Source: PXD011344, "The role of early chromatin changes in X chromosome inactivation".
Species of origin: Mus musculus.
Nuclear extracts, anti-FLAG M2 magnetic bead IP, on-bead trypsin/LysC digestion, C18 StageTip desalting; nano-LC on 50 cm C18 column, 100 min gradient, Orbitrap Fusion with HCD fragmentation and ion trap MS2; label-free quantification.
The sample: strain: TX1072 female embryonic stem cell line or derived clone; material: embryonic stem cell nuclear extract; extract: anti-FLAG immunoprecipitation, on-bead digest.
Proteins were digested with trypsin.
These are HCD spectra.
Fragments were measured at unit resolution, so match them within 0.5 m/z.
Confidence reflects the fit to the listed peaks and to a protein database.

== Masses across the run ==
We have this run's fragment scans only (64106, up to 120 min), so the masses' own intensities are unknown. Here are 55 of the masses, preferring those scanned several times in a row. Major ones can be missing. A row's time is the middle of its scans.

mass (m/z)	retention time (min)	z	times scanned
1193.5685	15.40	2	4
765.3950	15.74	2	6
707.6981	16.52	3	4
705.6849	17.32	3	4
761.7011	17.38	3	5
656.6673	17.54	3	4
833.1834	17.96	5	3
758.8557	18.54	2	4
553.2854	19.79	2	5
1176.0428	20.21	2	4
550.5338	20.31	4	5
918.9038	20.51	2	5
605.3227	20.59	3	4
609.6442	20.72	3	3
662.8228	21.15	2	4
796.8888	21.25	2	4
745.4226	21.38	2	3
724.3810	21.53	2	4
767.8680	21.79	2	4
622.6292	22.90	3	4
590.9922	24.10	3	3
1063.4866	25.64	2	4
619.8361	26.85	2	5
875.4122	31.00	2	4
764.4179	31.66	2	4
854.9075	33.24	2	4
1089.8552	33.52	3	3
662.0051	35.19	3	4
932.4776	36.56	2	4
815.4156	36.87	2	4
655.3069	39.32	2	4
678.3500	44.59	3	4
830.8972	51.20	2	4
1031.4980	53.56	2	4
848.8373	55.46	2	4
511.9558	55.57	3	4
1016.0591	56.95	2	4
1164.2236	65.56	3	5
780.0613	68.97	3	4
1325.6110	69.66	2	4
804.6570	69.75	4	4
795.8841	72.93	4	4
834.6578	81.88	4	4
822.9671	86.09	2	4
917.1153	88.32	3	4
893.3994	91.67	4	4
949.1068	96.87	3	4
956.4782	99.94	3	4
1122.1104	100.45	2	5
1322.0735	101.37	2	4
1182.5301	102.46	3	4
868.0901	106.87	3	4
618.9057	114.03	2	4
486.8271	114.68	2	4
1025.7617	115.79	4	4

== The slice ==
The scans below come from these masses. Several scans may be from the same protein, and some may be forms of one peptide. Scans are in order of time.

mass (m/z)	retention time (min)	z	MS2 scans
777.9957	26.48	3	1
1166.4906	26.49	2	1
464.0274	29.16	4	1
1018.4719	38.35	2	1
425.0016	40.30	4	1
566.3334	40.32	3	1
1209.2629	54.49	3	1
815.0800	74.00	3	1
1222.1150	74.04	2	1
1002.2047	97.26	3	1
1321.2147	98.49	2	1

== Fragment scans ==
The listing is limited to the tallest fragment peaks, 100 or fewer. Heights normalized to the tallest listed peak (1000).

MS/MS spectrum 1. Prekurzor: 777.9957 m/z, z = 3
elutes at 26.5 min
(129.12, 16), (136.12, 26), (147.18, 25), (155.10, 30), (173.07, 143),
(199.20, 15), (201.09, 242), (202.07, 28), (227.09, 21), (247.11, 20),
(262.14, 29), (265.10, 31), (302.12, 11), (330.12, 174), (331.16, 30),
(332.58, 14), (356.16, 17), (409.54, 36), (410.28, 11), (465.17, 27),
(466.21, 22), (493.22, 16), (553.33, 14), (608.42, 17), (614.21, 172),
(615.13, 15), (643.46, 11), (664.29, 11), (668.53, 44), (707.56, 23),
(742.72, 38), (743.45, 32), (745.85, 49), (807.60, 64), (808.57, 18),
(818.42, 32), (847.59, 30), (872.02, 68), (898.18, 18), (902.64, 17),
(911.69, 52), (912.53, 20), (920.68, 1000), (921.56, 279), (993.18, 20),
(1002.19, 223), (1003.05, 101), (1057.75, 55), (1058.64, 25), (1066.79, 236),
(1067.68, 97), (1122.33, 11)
Top candidate: AEEYPEEAEEREESTSGFDK
Conf.: high
Competing matches: none in contention
Source protein: Thyroid hormone receptor-associated protein 3 (Thrap3, Q569Z6)
Identified fragments:
- 136.12: imm. Y
- 147.18: y1
- 173.07: a2
- 201.09: b2
- 262.14: y2
- 330.12: b3
- 465.17: a4
- 493.22: b4
- 614.21: y16^3
- 668.53: y17^3
- 707.56: y12^2
- 742.72: y13^2
- 807.60: y14^2
- 872.02: y15^2
- 920.68: y16^2
- 1002.19: y17^2
- 1066.79: y18^2

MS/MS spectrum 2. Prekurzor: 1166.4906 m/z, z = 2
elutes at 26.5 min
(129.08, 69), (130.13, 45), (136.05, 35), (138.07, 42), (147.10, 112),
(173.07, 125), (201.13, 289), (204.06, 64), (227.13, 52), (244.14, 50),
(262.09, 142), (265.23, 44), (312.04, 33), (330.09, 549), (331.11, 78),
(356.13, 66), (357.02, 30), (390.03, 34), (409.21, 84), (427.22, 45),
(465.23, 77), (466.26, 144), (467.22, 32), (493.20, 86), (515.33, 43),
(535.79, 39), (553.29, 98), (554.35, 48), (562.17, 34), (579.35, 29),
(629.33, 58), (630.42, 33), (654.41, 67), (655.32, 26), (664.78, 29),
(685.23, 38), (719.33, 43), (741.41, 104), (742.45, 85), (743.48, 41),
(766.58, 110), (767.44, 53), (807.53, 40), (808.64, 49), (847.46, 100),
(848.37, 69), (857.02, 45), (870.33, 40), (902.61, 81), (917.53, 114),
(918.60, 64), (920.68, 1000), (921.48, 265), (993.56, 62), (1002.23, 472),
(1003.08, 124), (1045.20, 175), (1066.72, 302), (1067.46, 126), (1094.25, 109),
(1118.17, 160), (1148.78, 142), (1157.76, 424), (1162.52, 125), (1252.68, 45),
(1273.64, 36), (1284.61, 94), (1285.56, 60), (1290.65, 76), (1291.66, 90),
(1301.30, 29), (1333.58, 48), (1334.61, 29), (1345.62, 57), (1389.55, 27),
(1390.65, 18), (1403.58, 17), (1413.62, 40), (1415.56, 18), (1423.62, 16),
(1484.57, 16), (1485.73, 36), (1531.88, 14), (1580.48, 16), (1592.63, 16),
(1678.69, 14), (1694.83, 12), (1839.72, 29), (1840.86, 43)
The same neutral mass as scan 1, in a different charge state and at about the same time. Recurring here: scan 1's b3, b4, y1, y2, y14^2, y16^2, y17^2 and y18^2.
Top candidate: AEEYPEEAEEREESTSGFDK
Conf.: high
Competing matches: none in contention
Source protein: Thyroid hormone receptor-associated protein 3 (Thrap3, Q569Z6)
Identified fragments:
- 129.08: y1-18
- 136.05: imm. Y
- 147.10: y1
- 173.07: a2
- 201.13: b2
- 244.14: y2-18
- 262.09: y2
- 312.04: b3-18
- 330.09: b3
- 409.21: y3
- 465.23: a4
- 466.26: y4
- 467.22: y4 13C
- 493.20: b4
- 553.29: y5
- 554.35: y5 13C
- 654.41: y6
- 655.32: y6 13C
- 719.33: b6
- 741.41: y7
- 807.53: y14^2
- 848.37: b7
- 870.33: y8
- 920.68: y16^2
- 1002.23: y17^2
- 1066.72: y18^2
- 1157.76: parent-18^2
- 1284.61: y11
- 1285.56: y11 13C
- 1333.58: b11
- 1334.61: b11 13C
- 1413.62: y12
- 1678.69: b14
- 1839.72: y16

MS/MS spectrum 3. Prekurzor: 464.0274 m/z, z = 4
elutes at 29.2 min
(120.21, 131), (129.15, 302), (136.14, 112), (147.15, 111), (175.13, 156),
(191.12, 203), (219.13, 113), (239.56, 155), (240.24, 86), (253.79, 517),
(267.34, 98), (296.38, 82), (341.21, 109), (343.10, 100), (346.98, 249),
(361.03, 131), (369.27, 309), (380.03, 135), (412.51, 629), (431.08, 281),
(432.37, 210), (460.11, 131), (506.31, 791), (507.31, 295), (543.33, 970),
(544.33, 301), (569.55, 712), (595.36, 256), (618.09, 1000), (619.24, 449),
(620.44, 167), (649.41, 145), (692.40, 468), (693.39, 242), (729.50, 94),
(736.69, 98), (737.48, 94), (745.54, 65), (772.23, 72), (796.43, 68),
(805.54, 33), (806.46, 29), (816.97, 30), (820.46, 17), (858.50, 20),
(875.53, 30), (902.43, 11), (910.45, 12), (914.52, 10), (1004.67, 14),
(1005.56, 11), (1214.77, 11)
Top candidate: RVIHLPPLIRDPPSSR
Conf.: high
Competing matches: none in contention
Source protein: Immunoglobulin-like domain-containing receptor 1 (Ildr1, Q8CBR1)
Identified fragments:
- 129.15: a1
- 175.13: y1
- 253.79: b4^2
- 369.27: b3
- 380.03: y10^3
- 412.51: y11^3
- 506.31: b4
- 507.31: b4 13C
- 543.33: y5
- 544.33: y5 13C
- 569.55: y10^2
- 618.09: y11^2

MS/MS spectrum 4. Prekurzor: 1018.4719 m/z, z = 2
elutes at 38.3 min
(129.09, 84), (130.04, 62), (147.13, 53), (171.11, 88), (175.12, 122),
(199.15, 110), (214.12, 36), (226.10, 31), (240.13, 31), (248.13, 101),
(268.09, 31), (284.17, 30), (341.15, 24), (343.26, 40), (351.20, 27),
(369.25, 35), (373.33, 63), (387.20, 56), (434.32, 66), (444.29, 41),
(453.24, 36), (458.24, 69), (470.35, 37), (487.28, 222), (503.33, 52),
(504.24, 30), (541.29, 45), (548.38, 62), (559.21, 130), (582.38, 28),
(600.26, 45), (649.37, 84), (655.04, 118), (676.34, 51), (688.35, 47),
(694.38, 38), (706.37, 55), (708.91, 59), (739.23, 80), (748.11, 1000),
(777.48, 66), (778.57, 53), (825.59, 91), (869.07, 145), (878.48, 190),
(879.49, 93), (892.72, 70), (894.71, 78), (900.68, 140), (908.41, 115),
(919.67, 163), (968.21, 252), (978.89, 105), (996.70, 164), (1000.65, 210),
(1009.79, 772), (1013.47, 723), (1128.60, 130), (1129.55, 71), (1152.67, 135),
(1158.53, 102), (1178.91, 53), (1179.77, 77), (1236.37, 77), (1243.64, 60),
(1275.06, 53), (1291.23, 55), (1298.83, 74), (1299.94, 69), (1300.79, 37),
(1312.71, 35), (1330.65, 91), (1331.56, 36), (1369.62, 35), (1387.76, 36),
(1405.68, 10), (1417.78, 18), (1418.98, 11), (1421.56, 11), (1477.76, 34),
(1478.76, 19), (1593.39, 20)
Top candidate: TPTSGDFSDLHTQTNWTK
Conf.: high
Competing matches: none in contention
Source protein: NHS-like protein 1 (Nhsl1, Q8CAF4)
Identified fragments:
- 129.09: y1-18
- 147.13: y1
- 171.11: a2
- 199.15: b2
- 248.13: y2
- 369.25: b4-18
- 387.20: b4
- 434.32: y3
- 444.29: b5
- 541.29: b6-18
- 548.38: y4
- 559.21: b6
- 649.37: y5
- 688.35: b7-18
- 706.37: b7
- 777.48: y6
- 825.59: y14^2
- 869.07: y15^2
- 878.48: y7
- 879.49: y7 13C
- 908.41: b9
- 919.67: y16^2
- 968.21: y17^2
- 1009.79: parent-18^2
- 1128.60: y9
- 1129.55: y9 13C
- 1158.53: b11
- 1243.64: y10
- 1312.71: y11-18
- 1330.65: y11
- 1331.56: y11 13C
- 1369.62: b13-18
- 1387.76: b13
- 1477.76: y12
- 1478.76: y12 13C

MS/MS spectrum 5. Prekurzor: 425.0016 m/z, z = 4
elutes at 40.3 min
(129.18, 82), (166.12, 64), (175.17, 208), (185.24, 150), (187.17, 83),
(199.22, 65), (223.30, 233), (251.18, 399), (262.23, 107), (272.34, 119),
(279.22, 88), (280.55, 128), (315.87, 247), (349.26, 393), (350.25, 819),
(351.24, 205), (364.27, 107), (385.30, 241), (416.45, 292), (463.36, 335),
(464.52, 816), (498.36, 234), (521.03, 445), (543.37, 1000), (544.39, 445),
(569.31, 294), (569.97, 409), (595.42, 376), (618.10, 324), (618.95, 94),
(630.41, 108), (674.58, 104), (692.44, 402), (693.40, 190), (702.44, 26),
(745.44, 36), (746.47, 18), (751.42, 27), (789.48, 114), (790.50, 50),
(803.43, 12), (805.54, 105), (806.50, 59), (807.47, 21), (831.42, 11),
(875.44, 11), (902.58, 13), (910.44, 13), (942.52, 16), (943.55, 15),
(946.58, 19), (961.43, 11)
Compared with scan 3, the neutral mass is about 156.10 Da lighter. Shared peaks include scan 3's y1, y5 and y11^2. Moved by the same mass: scan 3's b4 to 350.25 (b3 here).
Top candidate: VIHLPPLIRDPPSSR
Conf.: high
Competing matches: none in contention
Source protein: Immunoglobulin-like domain-containing receptor 1 (Ildr1, Q8CBR1)
Identified fragments:
- 175.17: y1
- 185.24: a2
- 262.23: y2
- 272.34: y5^2 or y7^3
- 349.26: y3
- 350.25: b3
- 351.24: b3 13C
- 463.36: b4
- 464.52: y8^2
- 521.03: y9^2
- 543.37: y5
- 544.39: y5 13C
- 618.10: y11^2
- 674.58: y12^2

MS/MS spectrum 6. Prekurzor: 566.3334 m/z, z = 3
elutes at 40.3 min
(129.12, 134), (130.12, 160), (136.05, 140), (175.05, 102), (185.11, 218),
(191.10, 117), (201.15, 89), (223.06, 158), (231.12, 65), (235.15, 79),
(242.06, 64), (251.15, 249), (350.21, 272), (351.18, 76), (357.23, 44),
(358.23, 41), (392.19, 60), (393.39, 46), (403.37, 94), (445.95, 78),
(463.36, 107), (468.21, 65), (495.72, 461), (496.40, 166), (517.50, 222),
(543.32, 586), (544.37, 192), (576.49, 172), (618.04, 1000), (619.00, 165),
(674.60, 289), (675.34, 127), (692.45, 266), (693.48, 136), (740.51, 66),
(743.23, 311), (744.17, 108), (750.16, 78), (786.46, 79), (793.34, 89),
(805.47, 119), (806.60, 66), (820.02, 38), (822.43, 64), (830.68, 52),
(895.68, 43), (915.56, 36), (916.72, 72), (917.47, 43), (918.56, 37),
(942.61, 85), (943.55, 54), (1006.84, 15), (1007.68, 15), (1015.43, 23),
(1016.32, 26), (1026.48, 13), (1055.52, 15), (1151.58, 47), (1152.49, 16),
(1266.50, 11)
The same neutral mass as scan 5, at another charge and at about the same time. Recurring here: scan 5's b3, b4, y1, y5, y11^2 and y12^2.
Top candidate: VIHLPPLIRDPPSSR
Conf.: high
Competing matches: none in contention
Source protein: Immunoglobulin-like domain-containing receptor 1 (Ildr1, Q8CBR1)
Identified fragments:
- 175.05: y1
- 185.11: a2
- 350.21: b3
- 351.18: b3 13C
- 463.36: b4
- 495.72: y13^3
- 543.32: y5
- 544.37: y5 13C
- 618.04: y11^2
- 674.60: y12^2
- 675.34: b12^2
- 743.23: y13^2

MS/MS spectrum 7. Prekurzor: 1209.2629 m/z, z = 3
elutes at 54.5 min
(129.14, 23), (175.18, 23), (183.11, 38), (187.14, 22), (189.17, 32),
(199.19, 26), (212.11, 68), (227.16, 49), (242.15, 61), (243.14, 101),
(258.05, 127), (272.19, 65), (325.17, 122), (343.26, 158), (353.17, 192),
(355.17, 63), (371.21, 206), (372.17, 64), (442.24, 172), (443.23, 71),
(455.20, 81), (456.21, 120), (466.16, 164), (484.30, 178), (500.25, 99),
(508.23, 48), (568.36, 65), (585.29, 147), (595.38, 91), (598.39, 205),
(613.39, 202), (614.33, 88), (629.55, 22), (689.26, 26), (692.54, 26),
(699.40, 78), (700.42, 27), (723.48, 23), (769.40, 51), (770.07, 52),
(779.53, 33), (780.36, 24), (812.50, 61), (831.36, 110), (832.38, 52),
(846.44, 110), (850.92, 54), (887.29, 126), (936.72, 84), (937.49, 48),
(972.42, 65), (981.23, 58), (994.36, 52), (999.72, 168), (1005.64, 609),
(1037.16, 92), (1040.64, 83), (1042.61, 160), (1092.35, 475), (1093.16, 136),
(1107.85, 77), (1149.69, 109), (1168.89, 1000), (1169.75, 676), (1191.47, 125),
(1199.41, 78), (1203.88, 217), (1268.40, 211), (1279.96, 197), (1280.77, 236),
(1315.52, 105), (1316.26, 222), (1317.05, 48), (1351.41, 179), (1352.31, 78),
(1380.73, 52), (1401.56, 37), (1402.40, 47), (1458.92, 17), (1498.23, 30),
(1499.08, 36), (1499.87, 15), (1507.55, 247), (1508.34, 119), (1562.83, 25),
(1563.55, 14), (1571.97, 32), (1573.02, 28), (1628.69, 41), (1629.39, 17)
Top candidate: EAGLLEPNTAASSSDPVDVSKEEGSDEVLTPTKPR
Conf.: high
Competing matches: none in contention
Source protein: NHS-like protein 1 (Nhsl1, Q8CAF4)
Identified fragments:
- 175.18: y1
- 183.11: b2-18
- 258.05: b3
- 272.19: y2
- 343.26: a4
- 353.17: b4-18
- 371.21: b4
- 372.17: b4 13C
- 456.21: y8^2 or a5
- 484.30: b5
- 595.38: b6-18
- 598.39: y5
- 613.39: b6
- 614.33: b6 13C
- 699.40: y6
- 700.42: y6 13C
- 779.53: y14^2
- 812.50: y7
- 887.29: y16^2
- 936.72: y17^2
- 1005.64: y29^3
- 1040.64: y9
- 1092.35: y20^2
- 1149.69: y21^2
- 1279.96: y24^2
- 1315.52: y25^2
- 1351.41: y26^2
- 1498.23: y29-18^2
- 1507.55: y29^2
- 1562.83: y30-18^2
- 1571.97: y30^2

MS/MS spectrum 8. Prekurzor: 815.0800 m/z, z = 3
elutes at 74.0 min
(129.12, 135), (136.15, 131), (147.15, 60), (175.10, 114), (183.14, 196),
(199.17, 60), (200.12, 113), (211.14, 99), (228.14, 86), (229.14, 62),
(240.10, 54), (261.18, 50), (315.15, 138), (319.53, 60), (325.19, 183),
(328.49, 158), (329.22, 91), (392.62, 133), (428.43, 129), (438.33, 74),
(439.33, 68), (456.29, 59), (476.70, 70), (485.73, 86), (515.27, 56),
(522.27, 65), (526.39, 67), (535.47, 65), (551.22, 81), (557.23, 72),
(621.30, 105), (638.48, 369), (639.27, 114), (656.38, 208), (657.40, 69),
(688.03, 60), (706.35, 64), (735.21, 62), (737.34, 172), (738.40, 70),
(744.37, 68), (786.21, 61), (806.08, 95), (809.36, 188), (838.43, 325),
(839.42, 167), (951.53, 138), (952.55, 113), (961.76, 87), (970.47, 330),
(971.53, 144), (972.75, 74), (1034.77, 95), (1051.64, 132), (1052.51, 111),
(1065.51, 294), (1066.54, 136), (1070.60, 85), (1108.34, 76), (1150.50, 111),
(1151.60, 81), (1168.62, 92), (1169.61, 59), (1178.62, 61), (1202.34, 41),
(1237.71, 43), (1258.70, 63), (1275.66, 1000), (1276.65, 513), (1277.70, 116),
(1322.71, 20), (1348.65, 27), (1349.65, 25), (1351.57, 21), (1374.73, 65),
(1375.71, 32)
Top candidate: QQAQTVQADVVPINITGENFDR
Conf.: high
Competing matches: none in contention
Source protein: a variant or close relative of NHS-like protein 1 (Nhsl1, Q8CAF4)
Identified fragments:
- 129.12: b2^2
- 175.10: y1
- 240.10: b2-17
- 428.43: b8^2
- 438.33: b4-18
- 456.29: b4
- 485.73: b9^2
- 551.22: y4
- 557.23: b5
- 638.48: y11^2
- 656.38: b6
- 657.40: b6 13C
- 688.03: y12^2
- 737.34: y6
- 738.40: y6 13C
- 809.36: parent-18^3
- 838.43: y7
- 839.42: y7 13C
- 951.53: y8
- 970.47: b9
- 971.53: b9 13C
- 1051.64: b10-18
- 1065.51: y9
- 1066.54: y9 13C
- 1168.62: b11
- 1169.61: b11 13C
- 1178.62: y10
- 1258.70: y11-17
- 1275.66: y11
- 1276.65: y11 13C
- 1374.73: y12
- 1375.71: y12 13C

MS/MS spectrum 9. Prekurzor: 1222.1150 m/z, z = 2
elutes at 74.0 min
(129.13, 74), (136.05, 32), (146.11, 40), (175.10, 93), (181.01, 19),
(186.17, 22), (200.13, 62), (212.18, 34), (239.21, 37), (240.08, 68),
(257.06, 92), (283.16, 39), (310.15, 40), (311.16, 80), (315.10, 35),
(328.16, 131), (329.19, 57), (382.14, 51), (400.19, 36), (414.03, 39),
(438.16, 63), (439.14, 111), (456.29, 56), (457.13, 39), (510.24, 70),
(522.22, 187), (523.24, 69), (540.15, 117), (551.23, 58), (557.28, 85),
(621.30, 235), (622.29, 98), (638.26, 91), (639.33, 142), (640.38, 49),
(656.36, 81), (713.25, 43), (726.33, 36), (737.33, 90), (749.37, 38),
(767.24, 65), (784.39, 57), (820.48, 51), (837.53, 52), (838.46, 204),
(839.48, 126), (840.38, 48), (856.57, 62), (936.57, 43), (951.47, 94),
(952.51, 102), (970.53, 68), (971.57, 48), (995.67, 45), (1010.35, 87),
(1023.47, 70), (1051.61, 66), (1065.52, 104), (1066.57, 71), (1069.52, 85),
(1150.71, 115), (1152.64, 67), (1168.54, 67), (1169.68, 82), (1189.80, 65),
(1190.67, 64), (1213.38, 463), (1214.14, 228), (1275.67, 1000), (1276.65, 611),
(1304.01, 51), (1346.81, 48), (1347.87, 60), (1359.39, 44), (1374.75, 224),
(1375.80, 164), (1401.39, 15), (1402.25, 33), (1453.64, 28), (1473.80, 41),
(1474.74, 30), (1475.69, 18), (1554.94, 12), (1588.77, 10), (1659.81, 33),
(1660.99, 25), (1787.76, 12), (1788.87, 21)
Same neutral mass as scan 8, in a different charge state and at about the same time. Recurring here: scan 8's b11, y1, y4, y6, y8, y9, y11 and y12.
Top candidate: QQAQTVQADVVPINITGENFDR
Conf.: high
Competing matches: none in contention
Source protein: a variant or close relative of NHS-like protein 1 (Nhsl1, Q8CAF4)
Identified fragments:
- 175.10: y1
- 239.21: b2-18
- 240.08: b2-17
- 257.06: b2
- 310.15: b3-18
- 311.16: b3-17
- 328.16: b3
- 438.16: b4-18
- 439.14: b4-17
- 456.29: b4
- 540.15: b5-17
- 551.23: y4
- 557.28: b5
- 638.26: b6-18 or y11^2
- 639.33: b6-17
- 640.38: b6-17 13C
- 656.36: b6
- 737.33: y6
- 767.24: b7-17
- 784.39: b7
- 837.53: b8-18
- 838.46: b8-17 or y7
- 951.47: y8
- 952.51: b9-18
- 970.53: b9
- 971.57: b9 13C
- 1051.61: b10-18
- 1065.52: y9
- 1066.57: y9 13C
- 1069.52: b10
- 1150.71: b11-18
- 1168.54: b11
- 1213.38: parent-18^2
- 1275.67: y11
- 1276.65: y11 13C
- 1374.75: y12
- 1375.80: y12 13C
- 1473.80: y13
- 1659.81: y15
- 1660.99: y15 13C

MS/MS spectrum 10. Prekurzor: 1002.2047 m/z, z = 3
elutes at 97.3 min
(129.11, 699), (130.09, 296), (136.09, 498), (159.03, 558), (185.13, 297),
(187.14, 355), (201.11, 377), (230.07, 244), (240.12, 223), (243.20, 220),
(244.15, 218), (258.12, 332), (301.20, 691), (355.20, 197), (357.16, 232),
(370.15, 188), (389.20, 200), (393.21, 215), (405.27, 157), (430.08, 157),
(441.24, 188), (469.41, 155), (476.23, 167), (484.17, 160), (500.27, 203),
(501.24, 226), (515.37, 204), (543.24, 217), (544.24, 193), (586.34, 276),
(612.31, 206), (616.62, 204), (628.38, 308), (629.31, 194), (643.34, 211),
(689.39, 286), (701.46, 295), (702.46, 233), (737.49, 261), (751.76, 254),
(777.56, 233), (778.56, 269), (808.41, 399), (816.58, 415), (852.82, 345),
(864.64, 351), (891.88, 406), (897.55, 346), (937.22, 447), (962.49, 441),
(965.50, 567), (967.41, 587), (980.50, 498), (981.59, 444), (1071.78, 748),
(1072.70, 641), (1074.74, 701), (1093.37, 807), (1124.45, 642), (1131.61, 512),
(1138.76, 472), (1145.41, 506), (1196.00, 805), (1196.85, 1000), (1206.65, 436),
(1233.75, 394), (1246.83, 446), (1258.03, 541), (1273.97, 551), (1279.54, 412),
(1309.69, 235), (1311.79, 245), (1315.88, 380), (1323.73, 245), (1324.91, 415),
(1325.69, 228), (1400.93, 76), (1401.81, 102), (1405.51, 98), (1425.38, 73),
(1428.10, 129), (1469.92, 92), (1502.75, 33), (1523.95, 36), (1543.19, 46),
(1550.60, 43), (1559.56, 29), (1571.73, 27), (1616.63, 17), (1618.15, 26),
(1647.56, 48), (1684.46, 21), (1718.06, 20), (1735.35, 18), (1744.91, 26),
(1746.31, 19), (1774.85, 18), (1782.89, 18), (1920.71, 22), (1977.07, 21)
Top candidate: NNQTNGQVLNESLIASLQHSLQLSLPGK at M+1
Conf.: low
Competing matches: none in contention
Source protein: NHS-like protein 1 (Nhsl1, Q8CAF4), if the peptide is right
Identified fragments:
- 129.11: y1-18
- 201.11: a2
- 301.20: y3
- 357.16: b3
- 441.24: b4-17
- 484.17: y5-17
- 501.24: y5
- 612.31: b6-17
- 852.82: y16^2
- 1074.74: y20^2
- 1124.45: y21^2
- 1131.61: b21^2
- 1196.00: b22^2
- 1273.97: y24^2
- 1400.93: b26^2

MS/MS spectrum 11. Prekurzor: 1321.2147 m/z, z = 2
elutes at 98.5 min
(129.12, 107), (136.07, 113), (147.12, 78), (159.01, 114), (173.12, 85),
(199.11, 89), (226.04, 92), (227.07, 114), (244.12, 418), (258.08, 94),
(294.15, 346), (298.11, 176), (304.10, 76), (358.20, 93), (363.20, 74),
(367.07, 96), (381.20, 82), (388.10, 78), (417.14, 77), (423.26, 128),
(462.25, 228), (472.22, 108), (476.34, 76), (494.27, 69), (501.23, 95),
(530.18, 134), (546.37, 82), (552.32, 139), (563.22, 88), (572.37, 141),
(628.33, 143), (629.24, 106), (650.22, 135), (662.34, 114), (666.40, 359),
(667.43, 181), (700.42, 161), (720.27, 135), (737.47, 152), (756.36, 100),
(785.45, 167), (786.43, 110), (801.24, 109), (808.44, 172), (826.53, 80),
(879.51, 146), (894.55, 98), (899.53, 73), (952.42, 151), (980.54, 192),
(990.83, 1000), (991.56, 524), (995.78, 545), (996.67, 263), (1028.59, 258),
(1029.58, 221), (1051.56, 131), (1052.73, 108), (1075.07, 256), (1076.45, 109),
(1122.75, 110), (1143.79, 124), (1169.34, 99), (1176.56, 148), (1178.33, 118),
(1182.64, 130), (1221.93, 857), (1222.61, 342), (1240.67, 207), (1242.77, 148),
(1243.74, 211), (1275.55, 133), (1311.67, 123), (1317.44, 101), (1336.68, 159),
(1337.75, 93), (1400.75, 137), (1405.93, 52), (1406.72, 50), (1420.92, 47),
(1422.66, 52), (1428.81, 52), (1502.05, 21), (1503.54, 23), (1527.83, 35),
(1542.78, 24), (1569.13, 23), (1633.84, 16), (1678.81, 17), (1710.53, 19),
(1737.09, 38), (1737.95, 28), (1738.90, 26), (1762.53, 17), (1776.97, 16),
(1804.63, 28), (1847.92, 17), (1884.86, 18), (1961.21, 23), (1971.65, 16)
Top candidate: SLPPVPAPPPFLPSSEPPPAPPLDPK
Conf.: fairly high
Competing matches: none in contention
Source protein: NHS-like protein 1 (Nhsl1, Q8CAF4)
Identified fragments:
- 129.12: y1-18
- 147.12: y1
- 173.12: a2
- 227.07: y2-17
- 244.12: y2
- 298.11: b3
- 472.22: y4
- 476.34: b5-18
- 494.27: b5
- 552.32: y5-17
- 662.34: b7
- 666.40: y6
- 667.43: y6 13C
- 737.47: y7
- 990.83: y19^2
- 1028.59: y10
- 1428.81: y14

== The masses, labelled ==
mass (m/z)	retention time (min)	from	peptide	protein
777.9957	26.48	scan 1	AEEYPEEAEEREESTSGFDK	Thrap3
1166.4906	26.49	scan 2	AEEYPEEAEEREESTSGFDK	Thrap3
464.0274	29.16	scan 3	RVIHLPPLIRDPPSSR	Ildr1
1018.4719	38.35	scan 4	TPTSGDFSDLHTQTNWTK	Nhsl1
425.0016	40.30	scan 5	VIHLPPLIRDPPSSR	Ildr1
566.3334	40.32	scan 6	VIHLPPLIRDPPSSR	Ildr1
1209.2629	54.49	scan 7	EAGLLEPNTAASSSDPVDVSKEEGSDEVLTPTKPR	Nhsl1
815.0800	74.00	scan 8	QQAQTVQADVVPINITGENFDR	a variant or close relative of Nhsl1
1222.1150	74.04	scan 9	QQAQTVQADVVPINITGENFDR	a variant or close relative of Nhsl1
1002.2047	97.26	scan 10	NNQTNGQVLNESLIASLQHSLQLSLPGK at M+1 (only a guess)	Nhsl1, if the peptide is right
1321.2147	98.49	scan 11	SLPPVPAPPPFLPSSEPPPAPPLDPK	Nhsl1

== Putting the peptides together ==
- Scans 3, 5 and 6: 2 peptides of Immunoglobulin-like domain-containing receptor 1 (Ildr1, Q8CBR1). These scans cover residues 328-343 of its 537 residues.
- Scans 4, 7, 8, 9 and 11: 4 peptides of NHS-like protein 1 (Nhsl1, Q8CAF4) or of its close relatives. Scan 10 may belong here too.